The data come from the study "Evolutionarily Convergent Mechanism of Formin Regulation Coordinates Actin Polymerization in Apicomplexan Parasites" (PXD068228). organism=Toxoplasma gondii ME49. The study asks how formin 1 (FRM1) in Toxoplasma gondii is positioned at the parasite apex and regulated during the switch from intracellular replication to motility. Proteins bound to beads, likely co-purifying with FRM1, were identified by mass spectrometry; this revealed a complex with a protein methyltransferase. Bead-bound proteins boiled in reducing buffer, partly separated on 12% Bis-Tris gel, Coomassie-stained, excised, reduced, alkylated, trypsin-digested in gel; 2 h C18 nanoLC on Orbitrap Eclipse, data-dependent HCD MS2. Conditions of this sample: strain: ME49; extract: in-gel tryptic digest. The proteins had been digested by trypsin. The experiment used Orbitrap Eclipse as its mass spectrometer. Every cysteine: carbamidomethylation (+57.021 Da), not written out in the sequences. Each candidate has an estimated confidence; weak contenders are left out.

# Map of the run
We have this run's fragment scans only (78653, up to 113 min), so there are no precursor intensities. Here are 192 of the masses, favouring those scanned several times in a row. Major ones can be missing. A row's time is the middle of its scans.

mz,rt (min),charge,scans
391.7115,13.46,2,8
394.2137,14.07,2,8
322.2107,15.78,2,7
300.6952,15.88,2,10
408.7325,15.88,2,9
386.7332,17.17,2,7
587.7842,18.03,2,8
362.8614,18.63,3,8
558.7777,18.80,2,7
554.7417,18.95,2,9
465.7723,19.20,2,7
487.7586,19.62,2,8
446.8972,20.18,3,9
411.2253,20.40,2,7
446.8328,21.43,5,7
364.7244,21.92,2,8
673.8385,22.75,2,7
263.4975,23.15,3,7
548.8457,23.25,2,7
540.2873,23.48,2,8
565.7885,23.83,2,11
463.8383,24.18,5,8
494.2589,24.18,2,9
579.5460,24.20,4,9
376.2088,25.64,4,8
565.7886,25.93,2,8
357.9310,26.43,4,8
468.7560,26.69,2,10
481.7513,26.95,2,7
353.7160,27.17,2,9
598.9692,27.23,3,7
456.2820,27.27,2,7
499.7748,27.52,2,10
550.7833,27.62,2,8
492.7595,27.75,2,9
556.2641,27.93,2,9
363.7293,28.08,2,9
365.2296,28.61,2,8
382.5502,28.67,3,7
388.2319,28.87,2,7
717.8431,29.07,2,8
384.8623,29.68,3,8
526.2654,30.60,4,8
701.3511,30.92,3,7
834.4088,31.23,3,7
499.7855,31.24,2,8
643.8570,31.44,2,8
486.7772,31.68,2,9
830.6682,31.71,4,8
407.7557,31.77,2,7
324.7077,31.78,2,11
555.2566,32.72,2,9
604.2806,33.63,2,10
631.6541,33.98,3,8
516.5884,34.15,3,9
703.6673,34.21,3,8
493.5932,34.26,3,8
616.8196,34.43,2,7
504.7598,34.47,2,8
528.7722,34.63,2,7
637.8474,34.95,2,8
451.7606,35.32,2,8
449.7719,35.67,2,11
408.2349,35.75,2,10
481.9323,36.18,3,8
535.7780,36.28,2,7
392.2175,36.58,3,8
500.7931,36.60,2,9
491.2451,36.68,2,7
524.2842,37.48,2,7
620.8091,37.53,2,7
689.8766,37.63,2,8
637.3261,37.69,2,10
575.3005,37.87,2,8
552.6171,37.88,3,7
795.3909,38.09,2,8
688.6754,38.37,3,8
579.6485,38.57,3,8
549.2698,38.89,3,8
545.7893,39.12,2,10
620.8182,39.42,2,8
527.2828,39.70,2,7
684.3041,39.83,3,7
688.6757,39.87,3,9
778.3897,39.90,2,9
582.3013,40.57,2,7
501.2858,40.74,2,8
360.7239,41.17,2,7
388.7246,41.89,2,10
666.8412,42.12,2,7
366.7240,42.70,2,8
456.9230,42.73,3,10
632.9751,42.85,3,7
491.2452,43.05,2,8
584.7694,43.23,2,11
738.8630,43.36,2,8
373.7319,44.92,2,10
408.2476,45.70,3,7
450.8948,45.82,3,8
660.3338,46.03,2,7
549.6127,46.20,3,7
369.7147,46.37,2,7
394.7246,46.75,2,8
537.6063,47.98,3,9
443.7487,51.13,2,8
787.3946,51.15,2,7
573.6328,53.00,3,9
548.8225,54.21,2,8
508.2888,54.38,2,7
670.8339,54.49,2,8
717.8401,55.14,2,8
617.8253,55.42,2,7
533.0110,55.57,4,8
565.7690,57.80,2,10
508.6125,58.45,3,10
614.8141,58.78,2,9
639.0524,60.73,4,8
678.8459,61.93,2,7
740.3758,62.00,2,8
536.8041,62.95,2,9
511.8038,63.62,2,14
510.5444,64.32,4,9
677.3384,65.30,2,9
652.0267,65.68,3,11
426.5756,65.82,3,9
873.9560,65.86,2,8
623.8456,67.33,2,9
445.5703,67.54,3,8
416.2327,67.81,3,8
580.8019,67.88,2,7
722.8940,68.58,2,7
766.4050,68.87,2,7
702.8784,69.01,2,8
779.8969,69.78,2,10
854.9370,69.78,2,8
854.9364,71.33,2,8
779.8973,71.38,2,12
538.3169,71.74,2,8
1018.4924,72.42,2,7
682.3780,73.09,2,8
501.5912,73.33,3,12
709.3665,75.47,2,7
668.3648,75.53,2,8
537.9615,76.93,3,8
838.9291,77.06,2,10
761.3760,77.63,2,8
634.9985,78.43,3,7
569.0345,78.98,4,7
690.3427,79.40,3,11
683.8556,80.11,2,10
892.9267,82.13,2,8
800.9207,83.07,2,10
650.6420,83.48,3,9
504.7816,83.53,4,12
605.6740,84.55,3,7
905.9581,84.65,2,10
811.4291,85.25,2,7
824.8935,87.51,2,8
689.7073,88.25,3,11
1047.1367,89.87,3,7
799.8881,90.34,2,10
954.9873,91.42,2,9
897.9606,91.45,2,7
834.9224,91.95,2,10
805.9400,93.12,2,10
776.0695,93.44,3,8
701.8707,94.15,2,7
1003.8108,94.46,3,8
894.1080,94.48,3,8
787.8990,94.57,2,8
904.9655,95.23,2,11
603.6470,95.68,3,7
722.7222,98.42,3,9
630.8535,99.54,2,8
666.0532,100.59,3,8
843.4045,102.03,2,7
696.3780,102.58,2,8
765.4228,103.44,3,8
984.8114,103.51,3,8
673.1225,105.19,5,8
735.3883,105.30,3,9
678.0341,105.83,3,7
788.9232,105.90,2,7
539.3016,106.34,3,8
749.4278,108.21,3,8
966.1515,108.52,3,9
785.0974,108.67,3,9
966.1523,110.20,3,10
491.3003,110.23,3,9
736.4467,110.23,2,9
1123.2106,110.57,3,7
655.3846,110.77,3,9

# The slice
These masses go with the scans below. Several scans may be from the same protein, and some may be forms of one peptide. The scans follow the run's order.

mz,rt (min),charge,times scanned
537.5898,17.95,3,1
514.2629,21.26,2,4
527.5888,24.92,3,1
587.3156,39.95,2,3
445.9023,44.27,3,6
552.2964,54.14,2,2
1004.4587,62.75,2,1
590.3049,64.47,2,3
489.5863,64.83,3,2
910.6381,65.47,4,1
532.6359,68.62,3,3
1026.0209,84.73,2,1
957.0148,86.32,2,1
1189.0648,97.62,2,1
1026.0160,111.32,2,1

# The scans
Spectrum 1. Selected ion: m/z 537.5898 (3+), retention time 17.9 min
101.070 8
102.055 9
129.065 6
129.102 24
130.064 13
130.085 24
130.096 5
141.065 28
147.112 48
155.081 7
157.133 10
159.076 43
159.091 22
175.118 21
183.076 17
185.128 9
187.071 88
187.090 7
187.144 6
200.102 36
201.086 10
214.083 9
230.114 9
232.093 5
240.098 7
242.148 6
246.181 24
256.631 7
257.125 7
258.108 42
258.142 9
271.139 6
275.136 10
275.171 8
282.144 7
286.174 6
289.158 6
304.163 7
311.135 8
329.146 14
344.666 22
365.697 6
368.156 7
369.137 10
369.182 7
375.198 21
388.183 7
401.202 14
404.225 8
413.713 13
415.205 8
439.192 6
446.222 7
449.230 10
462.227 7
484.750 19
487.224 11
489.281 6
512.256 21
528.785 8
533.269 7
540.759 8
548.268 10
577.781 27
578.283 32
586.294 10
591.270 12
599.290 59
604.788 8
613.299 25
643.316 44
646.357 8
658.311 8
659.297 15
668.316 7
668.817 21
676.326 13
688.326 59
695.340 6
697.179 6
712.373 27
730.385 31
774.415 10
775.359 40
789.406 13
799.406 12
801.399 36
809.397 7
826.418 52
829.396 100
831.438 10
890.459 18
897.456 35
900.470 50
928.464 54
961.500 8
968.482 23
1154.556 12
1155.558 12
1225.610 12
Possible identities:
1) GEAQAGEAANLSHAER	secure
Assigned peaks:
y1: 175.118
y2: 304.163
y3: 375.198
y4: 512.256
y4^2: 256.631
y5: 599.290
y6: 712.373
y7: 826.418
y7^2: 413.713
y8: 897.456
y8^2: 449.230
y9: 968.482
y9^2: 484.750
y11: 1154.556
y11^2: 577.781
y12^2: 613.299
b2: 187.071
b3: 258.108
y6-17: 695.340
y7-17: 809.397
y10-17^2: 540.759
y12-17^2: 604.788
y13-18^2: 668.316
y13-17^2: 668.817
b3-18: 240.098
b4-18: 368.156
b4-17: 369.137
b5-18: 439.192
a2: 159.076
a3: 230.114
internal-QAG: 257.125
internal-AQA: 271.139
internal-EAQ-18: 311.135
internal-EAQ: 329.146
imm Q: 101.070
imm E: 102.055
y11^2+i: 578.283
y11+i: 1155.558
Probable co-eluting peptide: SRNEVGWVK (2+, m/z 537.79): y1 147.112, y2 246.181, b4 487.224, y4 489.281, b5 586.294, b6 643.316, b7 829.396, y7 831.438, b8 928.464

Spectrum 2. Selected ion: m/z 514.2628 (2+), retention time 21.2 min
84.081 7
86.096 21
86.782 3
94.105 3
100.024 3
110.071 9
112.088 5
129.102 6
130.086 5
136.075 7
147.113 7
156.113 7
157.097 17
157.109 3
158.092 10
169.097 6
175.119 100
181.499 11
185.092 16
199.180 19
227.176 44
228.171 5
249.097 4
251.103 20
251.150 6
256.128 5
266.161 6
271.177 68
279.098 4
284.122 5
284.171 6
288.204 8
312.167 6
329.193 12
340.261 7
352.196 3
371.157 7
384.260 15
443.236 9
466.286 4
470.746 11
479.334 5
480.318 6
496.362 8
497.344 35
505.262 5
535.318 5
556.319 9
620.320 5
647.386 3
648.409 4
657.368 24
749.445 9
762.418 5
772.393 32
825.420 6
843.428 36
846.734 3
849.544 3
Possible identities:
1) SPADTLNPGR	secure
Assigned peaks:
y1: 175.119
y3: 329.193
y4: 443.236
y5: 556.319
y6: 657.368
y7: 772.393
y8: 843.428
y9^2: 470.746
b2: 185.092
b3: 256.128
b4: 371.157
y1-18: 157.109
y1-17: 158.092
y3-17: 312.167
y8-18: 825.420
a2: 157.097
precursor-18^2: 505.262
internal-PA: 169.097
internal-PAD: 284.122
imm L/I: 86.096
imm R-17: 112.088

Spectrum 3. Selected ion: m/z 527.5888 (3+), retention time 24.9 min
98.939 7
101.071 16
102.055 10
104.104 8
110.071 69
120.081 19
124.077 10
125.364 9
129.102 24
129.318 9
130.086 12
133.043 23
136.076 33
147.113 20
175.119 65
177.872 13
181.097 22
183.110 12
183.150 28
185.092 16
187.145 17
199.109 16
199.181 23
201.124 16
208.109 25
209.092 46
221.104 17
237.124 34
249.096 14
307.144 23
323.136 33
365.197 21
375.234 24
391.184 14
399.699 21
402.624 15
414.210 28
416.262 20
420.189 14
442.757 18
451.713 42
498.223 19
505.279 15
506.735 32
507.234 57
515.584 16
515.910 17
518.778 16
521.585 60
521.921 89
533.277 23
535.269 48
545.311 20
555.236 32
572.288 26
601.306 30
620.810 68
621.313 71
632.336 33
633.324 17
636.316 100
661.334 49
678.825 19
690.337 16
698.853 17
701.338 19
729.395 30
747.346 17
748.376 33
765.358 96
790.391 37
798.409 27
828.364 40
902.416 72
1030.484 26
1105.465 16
Possible identities:
1) QPDPLQHETCTVR	secure
Assigned peaks:
y1: 175.119
y3: 375.234
y4: 535.269
y5: 636.316
y6: 765.358
y7: 902.416
y7^2: 451.713
y8: 1030.484
y9^2: 572.288
y10^2: 620.810
y10^3: 414.210
y6-18: 747.346
y8-18^2: 506.735
y8-17^2: 507.234
b2-18: 208.109
b2-17: 209.092
b3-18: 323.136
b4-18: 420.189
b5-18: 533.277
b6-18: 661.334
b7-18^2: 399.699
a1: 101.071
precursor-18^3: 521.585
precursor-17^3: 521.921
internal-TV: 201.124
imm E: 102.055
imm H: 110.071
imm C(cam): 133.043
y10^2+i: 621.313

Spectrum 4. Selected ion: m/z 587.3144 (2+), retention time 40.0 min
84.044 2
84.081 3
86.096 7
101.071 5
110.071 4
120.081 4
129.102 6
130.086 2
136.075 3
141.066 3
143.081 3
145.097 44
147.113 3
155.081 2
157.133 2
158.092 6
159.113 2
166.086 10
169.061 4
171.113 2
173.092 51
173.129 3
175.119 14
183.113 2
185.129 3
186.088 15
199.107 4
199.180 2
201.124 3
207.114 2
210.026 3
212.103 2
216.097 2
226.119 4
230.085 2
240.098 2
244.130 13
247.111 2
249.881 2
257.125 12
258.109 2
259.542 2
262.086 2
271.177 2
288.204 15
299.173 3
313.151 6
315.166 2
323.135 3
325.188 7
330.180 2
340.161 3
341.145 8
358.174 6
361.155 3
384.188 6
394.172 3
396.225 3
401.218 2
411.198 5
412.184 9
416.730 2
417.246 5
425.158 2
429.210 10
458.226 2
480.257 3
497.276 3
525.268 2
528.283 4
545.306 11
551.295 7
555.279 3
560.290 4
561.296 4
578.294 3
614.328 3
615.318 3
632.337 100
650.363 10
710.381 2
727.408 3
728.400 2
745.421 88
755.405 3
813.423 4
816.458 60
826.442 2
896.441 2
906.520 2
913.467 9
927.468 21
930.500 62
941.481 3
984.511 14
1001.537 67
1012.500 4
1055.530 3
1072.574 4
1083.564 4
Possible identities:
1) TAANALSQELR	secure
Assigned peaks:
y1: 175.119
y2: 288.204
y3: 417.246
y4: 545.306
y5: 632.337
y6: 745.421
y7: 816.458
y8: 930.500
y9: 1001.537
y10: 1072.574
b2: 173.092
b3: 244.130
b4: 358.174
b5: 429.210
y1-17: 158.092
y2-17: 271.177
y4-17: 528.283
y5-18: 614.328
y6-18: 727.408
y6-17: 728.400
y8-17: 913.467
y9-17: 984.511
b2-18: 155.081
b3-18: 226.119
b4-18: 340.161
b4-17: 341.145
b5-18: 411.198
b5-17: 412.184
b6-17: 525.268
a2: 145.097
a4: 330.180
a5: 401.218
internal-AA: 143.081
internal-AL-28: 157.133
internal-LS-28: 173.129
internal-LS-18: 183.113
internal-AL: 185.129
internal-AN: 186.088
internal-LS: 201.124
internal-SQ: 216.097
internal-QE-18: 240.098
internal-AAN: 257.125
internal-QE: 258.109
internal-NAL: 299.173
internal-LSQE: 458.226
imm E-18: 84.044
imm L/I: 86.096
imm Q: 101.071

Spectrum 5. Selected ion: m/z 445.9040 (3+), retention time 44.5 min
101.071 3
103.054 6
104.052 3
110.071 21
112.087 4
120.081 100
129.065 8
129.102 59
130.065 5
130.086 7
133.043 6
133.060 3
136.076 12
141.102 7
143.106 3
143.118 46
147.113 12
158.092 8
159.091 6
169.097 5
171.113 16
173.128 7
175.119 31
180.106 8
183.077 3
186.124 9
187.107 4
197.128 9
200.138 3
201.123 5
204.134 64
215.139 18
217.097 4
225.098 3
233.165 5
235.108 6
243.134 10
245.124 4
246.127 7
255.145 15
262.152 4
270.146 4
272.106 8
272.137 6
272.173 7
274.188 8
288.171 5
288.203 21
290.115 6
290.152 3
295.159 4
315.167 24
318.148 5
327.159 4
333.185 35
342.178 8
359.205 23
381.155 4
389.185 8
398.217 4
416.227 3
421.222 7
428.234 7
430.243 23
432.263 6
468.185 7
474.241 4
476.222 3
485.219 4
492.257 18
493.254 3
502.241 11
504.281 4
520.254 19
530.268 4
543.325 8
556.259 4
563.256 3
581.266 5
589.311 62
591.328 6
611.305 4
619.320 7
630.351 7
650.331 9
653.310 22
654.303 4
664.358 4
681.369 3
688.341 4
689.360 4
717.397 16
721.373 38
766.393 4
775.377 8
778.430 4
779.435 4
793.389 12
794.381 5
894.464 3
Possible identities:
1) RDFTVSSLAPSR	secure
Assigned peaks:
y1: 175.119
y2: 262.152
y3: 359.205
y3^2: 180.106
y4: 430.243
y5: 543.325
y6: 630.351
y7: 717.397
b2: 272.137
b4: 520.254
b5: 619.320
b7: 793.389
y1-17: 158.092
y2-17: 245.124
y3-17: 342.178
b4-18: 502.241
b6-18: 688.341
b7-18: 775.377
a4: 492.257
a5: 591.328
imm R-17: 112.087
imm F: 120.081

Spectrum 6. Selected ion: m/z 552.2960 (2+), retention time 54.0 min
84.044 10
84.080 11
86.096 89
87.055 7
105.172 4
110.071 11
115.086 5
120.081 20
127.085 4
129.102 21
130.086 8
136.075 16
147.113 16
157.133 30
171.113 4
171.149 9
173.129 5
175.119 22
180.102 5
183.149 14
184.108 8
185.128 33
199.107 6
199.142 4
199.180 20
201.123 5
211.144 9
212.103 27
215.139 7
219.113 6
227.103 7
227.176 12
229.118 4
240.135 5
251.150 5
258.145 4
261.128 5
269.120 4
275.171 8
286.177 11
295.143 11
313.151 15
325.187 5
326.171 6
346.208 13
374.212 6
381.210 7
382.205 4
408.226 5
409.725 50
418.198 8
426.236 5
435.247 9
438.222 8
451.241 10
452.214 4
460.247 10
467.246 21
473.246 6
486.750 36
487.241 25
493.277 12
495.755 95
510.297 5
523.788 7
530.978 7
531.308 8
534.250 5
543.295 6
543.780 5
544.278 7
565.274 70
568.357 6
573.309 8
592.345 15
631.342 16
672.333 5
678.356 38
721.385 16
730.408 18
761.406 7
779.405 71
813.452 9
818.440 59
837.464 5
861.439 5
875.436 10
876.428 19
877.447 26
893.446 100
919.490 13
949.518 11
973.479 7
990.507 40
Possible identities:
1) LPNTIFNER	secure
Assigned peaks:
y1: 175.119
y4: 565.274
y5: 678.356
y6: 779.405
y7: 893.446
y8: 990.507
y8^2: 495.755
b2: 211.144
b3: 325.187
b4: 426.236
y7-18: 875.436
y7-17: 876.428
y7-18^2: 438.222
y8-17: 973.479
y8-18^2: 486.750
y8-17^2: 487.241
b4-18: 408.226
a2: 183.149
precursor-18^2: 543.295
precursor-17^2: 543.780
internal-PN-28: 184.108
internal-PN: 212.103
internal-TI: 215.139
internal-PNT-18: 295.143
internal-PNT: 313.151
imm E-18: 84.044
imm L/I: 86.096
imm N: 87.055
imm F: 120.081

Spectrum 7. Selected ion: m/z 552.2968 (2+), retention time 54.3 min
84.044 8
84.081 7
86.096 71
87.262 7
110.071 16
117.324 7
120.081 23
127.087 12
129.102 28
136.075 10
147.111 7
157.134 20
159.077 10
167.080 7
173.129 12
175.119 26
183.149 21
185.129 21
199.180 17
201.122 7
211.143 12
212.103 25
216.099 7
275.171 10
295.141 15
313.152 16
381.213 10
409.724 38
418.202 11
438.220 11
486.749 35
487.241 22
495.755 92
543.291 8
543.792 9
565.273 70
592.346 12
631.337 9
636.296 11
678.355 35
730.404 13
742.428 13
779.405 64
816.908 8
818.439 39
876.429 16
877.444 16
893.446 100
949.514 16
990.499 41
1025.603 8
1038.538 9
The same precursor as scan 6 and at about the same time. The peaks in common include scan 6's b2, y1, y4, y5, y6, y7, y8 and y8^2.
Possible identities:
1) LPNTIFNER	secure
Assigned peaks:
y1: 175.119
y3: 418.202
y4: 565.273
y5: 678.355
y6: 779.405
y7: 893.446
y8: 990.499
y8^2: 495.755
b2: 211.143
y7-18^2: 438.220
y8-18^2: 486.749
y8-17^2: 487.241
a2: 183.149
precursor-18^2: 543.291
internal-PN: 212.103
internal-NT: 216.099
internal-PNT-18: 295.141
internal-PNT: 313.152
imm E-18: 84.044
imm L/I: 86.096
imm F: 120.081
precursor-18^2+i: 543.792

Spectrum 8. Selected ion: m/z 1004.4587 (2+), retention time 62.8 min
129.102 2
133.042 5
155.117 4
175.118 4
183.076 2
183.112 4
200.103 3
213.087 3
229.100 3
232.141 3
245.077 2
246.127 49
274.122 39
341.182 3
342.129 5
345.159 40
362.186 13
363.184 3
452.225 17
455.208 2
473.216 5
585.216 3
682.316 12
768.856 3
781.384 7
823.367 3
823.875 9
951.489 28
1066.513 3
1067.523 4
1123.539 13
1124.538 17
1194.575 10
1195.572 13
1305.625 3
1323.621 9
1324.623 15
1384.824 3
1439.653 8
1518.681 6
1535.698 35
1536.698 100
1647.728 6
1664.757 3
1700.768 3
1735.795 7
Possible identities:
1) CLAQPDEAGDGLVTEGYGR	secure
Assigned peaks:
y1: 175.118
y2: 232.141
y4: 452.225
y6: 682.316
y7: 781.384
y9: 951.489
y10: 1066.513
y11: 1123.539
y12: 1194.575
y13: 1323.621
y15: 1535.698
b2: 274.122
b3: 345.159
b4: 473.216
y15-17: 1518.681
y16-17^2: 823.875
b4-18: 455.208
a1: 133.042
a2: 246.127
internal-AQ: 200.103
internal-PD: 213.087
internal-DE: 245.077
internal-PDE: 342.129
internal-PDEAGD: 585.216
y11+i: 1124.538
y12+i: 1195.572

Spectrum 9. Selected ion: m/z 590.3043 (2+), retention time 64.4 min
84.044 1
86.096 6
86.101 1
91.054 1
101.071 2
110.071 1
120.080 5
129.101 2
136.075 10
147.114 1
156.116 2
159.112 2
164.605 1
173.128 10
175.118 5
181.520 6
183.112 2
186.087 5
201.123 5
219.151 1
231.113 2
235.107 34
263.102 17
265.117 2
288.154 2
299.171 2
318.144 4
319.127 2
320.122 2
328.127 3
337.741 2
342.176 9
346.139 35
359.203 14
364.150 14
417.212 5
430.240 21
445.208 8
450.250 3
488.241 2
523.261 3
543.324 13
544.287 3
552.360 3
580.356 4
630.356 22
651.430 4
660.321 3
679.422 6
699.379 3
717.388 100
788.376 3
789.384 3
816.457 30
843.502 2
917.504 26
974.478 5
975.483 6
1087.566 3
Relative to scan 5, the neutral mass is about 156.10 Da lighter. Recurring here: scan 5's y1, y3, y4, y5, y6 and y7. Shifted by that mass: scan 5's b4 to 364.150 (b3 here).
Possible identities:
1) DFTVSSLAPSR	secure
Assigned peaks:
y1: 175.118
y3: 359.203
y4: 430.240
y5: 543.324
y6: 630.356
y7: 717.388
y8: 816.457
y9: 917.504
b2: 263.102
b3: 364.150
y3-17: 342.176
y7-18: 699.379
y9-18^2: 450.250
b3-18: 346.139
b4-18: 445.208
a2: 235.107
internal-TV-28: 173.128
internal-TV-18: 183.112
internal-TV: 201.123
internal-TVS: 288.154
imm L/I: 86.096
imm F: 120.080

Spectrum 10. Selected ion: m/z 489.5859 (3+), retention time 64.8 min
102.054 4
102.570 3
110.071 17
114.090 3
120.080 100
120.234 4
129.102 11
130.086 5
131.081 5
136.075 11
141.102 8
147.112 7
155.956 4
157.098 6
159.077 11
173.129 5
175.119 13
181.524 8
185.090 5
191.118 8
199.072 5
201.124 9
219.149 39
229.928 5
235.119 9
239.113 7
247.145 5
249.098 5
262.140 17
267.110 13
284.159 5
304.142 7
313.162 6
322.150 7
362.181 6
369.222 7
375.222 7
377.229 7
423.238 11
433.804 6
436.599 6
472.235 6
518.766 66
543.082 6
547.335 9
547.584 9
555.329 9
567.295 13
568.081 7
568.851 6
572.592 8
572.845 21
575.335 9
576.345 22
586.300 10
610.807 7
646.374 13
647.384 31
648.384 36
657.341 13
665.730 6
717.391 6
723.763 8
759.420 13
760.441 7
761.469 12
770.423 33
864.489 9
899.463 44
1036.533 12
Possible identities:
1) FVSPHELAYTFR	secure
Assigned peaks:
y1: 175.119
y3: 423.238
y4: 586.300
y5: 657.341
y6: 770.423
y7: 899.463
y8: 1036.533
y8^2: 518.766
y9^2: 567.295
y10^2: 610.807
b2: 247.145
a2: 219.149
internal-PH: 235.119
internal-HE-28: 239.113
internal-HE-18: 249.098
internal-HE: 267.110
internal-VSP: 284.159
internal-SPH-18: 304.142
internal-SPH: 322.150
imm E: 102.054
imm H: 110.071
imm F: 120.080
imm Y: 136.075

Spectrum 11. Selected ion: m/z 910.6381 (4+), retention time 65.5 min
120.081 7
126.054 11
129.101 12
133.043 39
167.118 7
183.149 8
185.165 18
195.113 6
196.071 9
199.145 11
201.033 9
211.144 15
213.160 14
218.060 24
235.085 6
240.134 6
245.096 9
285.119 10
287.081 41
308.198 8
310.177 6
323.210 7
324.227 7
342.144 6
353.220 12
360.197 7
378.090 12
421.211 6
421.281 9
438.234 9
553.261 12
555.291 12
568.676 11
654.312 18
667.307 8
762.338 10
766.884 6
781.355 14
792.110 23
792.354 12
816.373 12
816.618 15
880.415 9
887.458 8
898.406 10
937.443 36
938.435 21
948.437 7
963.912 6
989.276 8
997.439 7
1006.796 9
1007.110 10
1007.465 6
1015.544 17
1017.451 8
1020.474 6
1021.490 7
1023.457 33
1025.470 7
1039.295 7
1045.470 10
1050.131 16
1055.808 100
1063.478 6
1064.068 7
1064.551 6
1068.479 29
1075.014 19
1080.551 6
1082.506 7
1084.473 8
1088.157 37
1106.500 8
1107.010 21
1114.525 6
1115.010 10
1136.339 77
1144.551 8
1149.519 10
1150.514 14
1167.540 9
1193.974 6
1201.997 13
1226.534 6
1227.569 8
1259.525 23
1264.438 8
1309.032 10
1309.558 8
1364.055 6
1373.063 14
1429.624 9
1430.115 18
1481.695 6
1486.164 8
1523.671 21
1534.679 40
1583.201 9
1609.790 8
Possible identities:
1) GCCPPPLIQVDCCRPPVLQQKPGCCCCGHE	secure
Assigned peaks:
y2: 285.119
y3: 342.144
y8: 1039.295
y9: 1136.339
y9^2: 568.676
y10: 1264.438
y16^2: 963.912
y19^2: 1201.997
y20^2: 1259.525
y21^2: 1309.032
y22^2: 1373.063
y23^2: 1429.624
y24^2: 1486.164
y25^2: 1534.679
y26^2: 1583.201
y26^3: 1055.808
y27^3: 1088.157
y27^4: 816.373
b2: 218.060
b3: 378.090
b9: 1023.457
y22-18^2: 1364.055
internal-PPL: 308.198
internal-PLI: 324.227
internal-PPLI: 421.281
imm C(cam): 133.043
y27^4+i: 816.618
y23^2+i: 1430.115
Probable co-eluting peptide: VIM(+15.99)SAPPKDDTPM(+15.99)FVMGVNNDQYK (3+, m/z 910.43): b2 213.160, y2 310.177, b3 360.197, y3 438.234, y4 553.261, y5 667.307, y6 781.355, y7 880.415, y8 937.443, y9 1068.479

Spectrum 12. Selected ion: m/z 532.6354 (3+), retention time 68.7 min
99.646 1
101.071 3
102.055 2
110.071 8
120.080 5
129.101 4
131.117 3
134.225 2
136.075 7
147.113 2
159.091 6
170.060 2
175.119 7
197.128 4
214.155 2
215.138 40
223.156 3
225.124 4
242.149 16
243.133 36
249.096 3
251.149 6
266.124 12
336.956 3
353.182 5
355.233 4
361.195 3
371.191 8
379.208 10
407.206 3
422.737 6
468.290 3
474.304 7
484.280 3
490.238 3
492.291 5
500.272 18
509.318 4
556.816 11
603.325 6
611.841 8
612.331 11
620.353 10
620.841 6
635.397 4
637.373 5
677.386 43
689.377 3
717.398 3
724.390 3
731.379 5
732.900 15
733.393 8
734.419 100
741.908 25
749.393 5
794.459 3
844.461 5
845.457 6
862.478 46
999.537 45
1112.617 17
Possible identities:
1) IEIQIHQPYSVLR	secure
Assigned peaks:
y1: 175.119
y4: 474.304
y5: 637.373
y8: 999.537
y8^2: 500.272
y9: 1112.617
y9^2: 556.816
y10^2: 620.841
y11^2: 677.386
y12^2: 741.908
b2: 243.133
b4: 484.280
b6: 734.419
b7: 862.478
y10-18^2: 611.841
y10-17^2: 612.331
y12-18^2: 732.900
y12-17^2: 733.393
b2-18: 225.124
b6-17: 717.398
b7-18: 844.461
b7-17: 845.457
b7-18^2: 422.737
a2: 215.138
internal-IQ-28: 214.155
internal-IH-28: 223.156
internal-IQ: 242.149
internal-IH: 251.149
internal-HQ: 266.124
internal-EIQ-18: 353.182
internal-IQI: 355.233
internal-EIQ: 371.191
internal-QIH: 379.208
internal-IQIH: 492.291
imm Q: 101.071
imm E: 102.055
imm H: 110.071
imm Y: 136.075

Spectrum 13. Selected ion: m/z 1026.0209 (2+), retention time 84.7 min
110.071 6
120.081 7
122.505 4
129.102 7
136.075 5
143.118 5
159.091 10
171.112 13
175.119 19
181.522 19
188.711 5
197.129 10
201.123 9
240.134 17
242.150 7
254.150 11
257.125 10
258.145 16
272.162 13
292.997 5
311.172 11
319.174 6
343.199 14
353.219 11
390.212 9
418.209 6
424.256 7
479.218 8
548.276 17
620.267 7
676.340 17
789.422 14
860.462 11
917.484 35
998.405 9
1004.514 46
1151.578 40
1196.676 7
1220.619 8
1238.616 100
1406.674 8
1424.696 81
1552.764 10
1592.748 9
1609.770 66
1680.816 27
Possible identities:
1) VASLAGQWSFSGALQGTAGSR	secure
Assigned peaks:
y1: 175.119
y3: 319.174
y4: 390.212
y6: 548.276
y7: 676.340
y8: 789.422
y9: 860.462
y10: 917.484
y11: 1004.514
y12: 1151.578
y13: 1238.616
y14: 1424.696
y15: 1552.764
y16: 1609.770
y17: 1680.816
b2: 171.112
b3: 258.145
y13-18: 1220.619
y14-18: 1406.674
y16-17: 1592.748
b3-18: 240.134
b4-18: 353.219
b5-18: 424.256
a2: 143.118
internal-SL: 201.123
internal-LQ: 242.150
internal-ASL-18: 254.150
internal-AGQ: 257.125
internal-ASL: 272.162
internal-ASLA: 343.199
imm F: 120.081
imm W: 159.091

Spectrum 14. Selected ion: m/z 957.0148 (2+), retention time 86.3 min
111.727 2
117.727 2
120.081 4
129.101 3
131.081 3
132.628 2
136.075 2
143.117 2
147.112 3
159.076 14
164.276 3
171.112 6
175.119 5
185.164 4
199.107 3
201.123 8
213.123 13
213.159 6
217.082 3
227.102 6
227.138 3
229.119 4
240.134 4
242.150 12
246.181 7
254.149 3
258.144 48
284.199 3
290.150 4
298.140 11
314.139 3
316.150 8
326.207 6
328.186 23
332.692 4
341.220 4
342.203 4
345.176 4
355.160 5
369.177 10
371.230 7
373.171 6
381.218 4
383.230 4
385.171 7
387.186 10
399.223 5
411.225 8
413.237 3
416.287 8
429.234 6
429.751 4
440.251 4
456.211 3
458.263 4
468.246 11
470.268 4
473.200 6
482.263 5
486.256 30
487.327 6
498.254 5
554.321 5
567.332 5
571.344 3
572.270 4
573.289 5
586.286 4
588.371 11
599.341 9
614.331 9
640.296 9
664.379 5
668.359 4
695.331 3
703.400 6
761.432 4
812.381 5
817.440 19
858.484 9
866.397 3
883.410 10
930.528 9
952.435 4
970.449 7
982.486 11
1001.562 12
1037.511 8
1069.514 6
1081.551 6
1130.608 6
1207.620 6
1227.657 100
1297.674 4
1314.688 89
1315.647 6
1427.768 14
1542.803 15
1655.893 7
Possible identities:
1) SAVLDISPEAINDTAAVVK	secure
Assigned peaks:
y1: 147.112
y2: 246.181
y4: 416.287
y5: 487.327
y6: 588.371
y7: 703.400
y8: 817.440
y9: 930.528
y10: 1001.562
y11: 1130.608
y12: 1227.657
y12^2: 614.331
y13: 1314.688
y14: 1427.768
y15: 1542.803
y16: 1655.893
b2: 159.076
b3: 258.144
b4: 371.230
b5: 486.256
b6: 599.341
y1-18: 129.101
y6-17: 571.344
y13-17: 1297.674
b3-18: 240.134
b5-18: 468.246
b7-18: 668.359
a2: 131.081
a5: 458.263
internal-AV-28: 143.117
internal-AV: 171.112
internal-VL-28: 185.164
internal-PE-28: 199.107
internal-IS: 201.123
internal-VL: 213.159
internal-DT: 217.082
internal-PE: 227.102
internal-LD: 229.119
internal-AAV: 242.150
internal-AVL: 284.199
internal-PEA: 298.140
internal-DIS: 316.150
internal-VLD: 328.186
internal-AAVV: 341.220
internal-LDI: 342.203
internal-SPEA: 385.171
internal-AVLD: 399.223
internal-PEAI: 411.225
internal-LDIS: 429.234
internal-PEAIND: 640.296

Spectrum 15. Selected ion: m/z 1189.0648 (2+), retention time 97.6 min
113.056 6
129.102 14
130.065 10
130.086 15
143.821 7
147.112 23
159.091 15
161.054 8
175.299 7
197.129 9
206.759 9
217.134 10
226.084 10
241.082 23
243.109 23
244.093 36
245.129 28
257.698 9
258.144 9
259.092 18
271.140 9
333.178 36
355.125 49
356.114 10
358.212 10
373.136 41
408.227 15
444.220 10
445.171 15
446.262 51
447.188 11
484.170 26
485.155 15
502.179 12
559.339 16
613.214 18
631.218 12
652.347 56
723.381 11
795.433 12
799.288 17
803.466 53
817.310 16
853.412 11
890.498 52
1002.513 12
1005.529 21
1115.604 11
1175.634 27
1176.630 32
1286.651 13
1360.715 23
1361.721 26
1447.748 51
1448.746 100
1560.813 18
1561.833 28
Possible identities:
1) EENEEWISGQGLDSPFILGEK	secure
Assigned peaks:
y1: 147.112
y3: 333.178
y4: 446.262
y5: 559.339
y7: 803.466
y8: 890.498
y9: 1005.529
y11: 1175.634
y12^2: 652.347
y13: 1360.715
y14: 1447.748
y15: 1560.813
b2: 259.092
b3: 373.136
b4: 502.179
b5: 631.218
b6: 817.310
y1-18: 129.102
y1-17: 130.086
y2-18: 258.144
y12-17: 1286.651
b2-18: 241.082
b3-18: 355.125
b3-17: 356.114
b4-18: 484.170
b4-17: 485.155
b5-18: 613.214
b6-18: 799.288
internal-PF-28: 217.134
internal-EN-18: 226.084
internal-GQG: 243.109
internal-EN: 244.093
internal-PF: 245.129
internal-PFI: 358.212
internal-EEW: 445.171
internal-DSPF: 447.188
imm W: 159.091
y11+i: 1176.630
y13+i: 1361.721

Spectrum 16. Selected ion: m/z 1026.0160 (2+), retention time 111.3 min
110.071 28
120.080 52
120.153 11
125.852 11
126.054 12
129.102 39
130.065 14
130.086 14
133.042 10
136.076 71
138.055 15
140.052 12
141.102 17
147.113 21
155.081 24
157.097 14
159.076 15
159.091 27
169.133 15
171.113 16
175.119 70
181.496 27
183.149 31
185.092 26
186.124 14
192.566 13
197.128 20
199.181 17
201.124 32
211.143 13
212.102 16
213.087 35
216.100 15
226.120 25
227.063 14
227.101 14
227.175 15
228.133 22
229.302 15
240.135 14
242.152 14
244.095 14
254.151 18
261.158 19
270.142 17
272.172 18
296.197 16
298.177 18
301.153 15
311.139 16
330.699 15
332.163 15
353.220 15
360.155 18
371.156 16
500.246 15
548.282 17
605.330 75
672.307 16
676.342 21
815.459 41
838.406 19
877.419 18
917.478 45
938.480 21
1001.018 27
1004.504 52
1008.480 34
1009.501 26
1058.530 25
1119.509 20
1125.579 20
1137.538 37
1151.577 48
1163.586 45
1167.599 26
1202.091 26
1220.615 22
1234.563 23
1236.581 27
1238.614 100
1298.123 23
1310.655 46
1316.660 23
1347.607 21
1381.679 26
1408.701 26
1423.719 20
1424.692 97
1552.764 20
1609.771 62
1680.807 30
The same precursor as scan 13, but 27 min later. Shared peaks include that scan's y10, y11, y12, y13, y14, y15, y16 and y17.
Possible identities:
1) VASLAGQWSFSGALQGTAGSR	secure
Assigned peaks:
y1: 175.119
y6: 548.282
y7: 676.342
y10: 917.478
y11: 1004.504
y12: 1151.577
y13: 1238.614
y14: 1424.692
y15: 1552.764
y16: 1609.771
y17: 1680.807
b2: 171.113
y13-18: 1220.615
b3-18: 240.135
b4-18: 353.220
internal-SGA: 216.100
internal-LAG: 242.152
imm F: 120.080
imm W: 159.091

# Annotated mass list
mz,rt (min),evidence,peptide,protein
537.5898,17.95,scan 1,GEAQAGEAANLSHAER,C2 domain-containing protein (S8GE76)
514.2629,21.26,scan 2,SPADTLNPGR,C2 domain-containing protein (S8GE76)
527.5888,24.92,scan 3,QPDPLQHETCTVR,SRS44
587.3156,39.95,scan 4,TAANALSQELR,C2 domain-containing protein (S8GE76)
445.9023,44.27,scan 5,RDFTVSSLAPSR,C2 domain-containing protein (S8GE76)
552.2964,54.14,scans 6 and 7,LPNTIFNER,C2 domain-containing protein (S8GE76)
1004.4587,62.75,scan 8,CLAQPDEAGDGLVTEGYGR,C2 domain-containing protein (S8GE76)
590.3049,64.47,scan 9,DFTVSSLAPSR,C2 domain-containing protein (S8GE76)
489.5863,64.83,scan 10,FVSPHELAYTFR,Thioredoxin reductase (A0A125YKW4)
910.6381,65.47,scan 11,GCCPPPLIQVDCCRPPVLQQKPGCCCCGHE,SRS44
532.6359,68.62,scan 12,IEIQIHQPYSVLR,C2 domain-containing protein (S8GE76)
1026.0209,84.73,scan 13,VASLAGQWSFSGALQGTAGSR,SRS44
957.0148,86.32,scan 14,SAVLDISPEAINDTAAVVK,C2 domain-containing protein (S8GE76)
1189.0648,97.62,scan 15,EENEEWISGQGLDSPFILGEK,C2 domain-containing protein (S8GE76)
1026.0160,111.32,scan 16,VASLAGQWSFSGALQGTAGSR,SRS44

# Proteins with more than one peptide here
- Scans 1, 2, 4, 5, 6, 7, 8, 9, 12, 14 and 15: 10 peptides of C2 domain-containing protein (TGME49_203240, S8GE76). These scans cover residues 48-68, 74-92, 121-148, 163-181, 189-210 and 258-278 of its 739 residues.
- Scans 3, 11, 13 and 16: 3 peptides of SAG-related sequence SRS44 (SRS44, S8EZL1). These scans cover residues 2092-2104, 2370-2390 and 2422-2451 of its 2451 residues.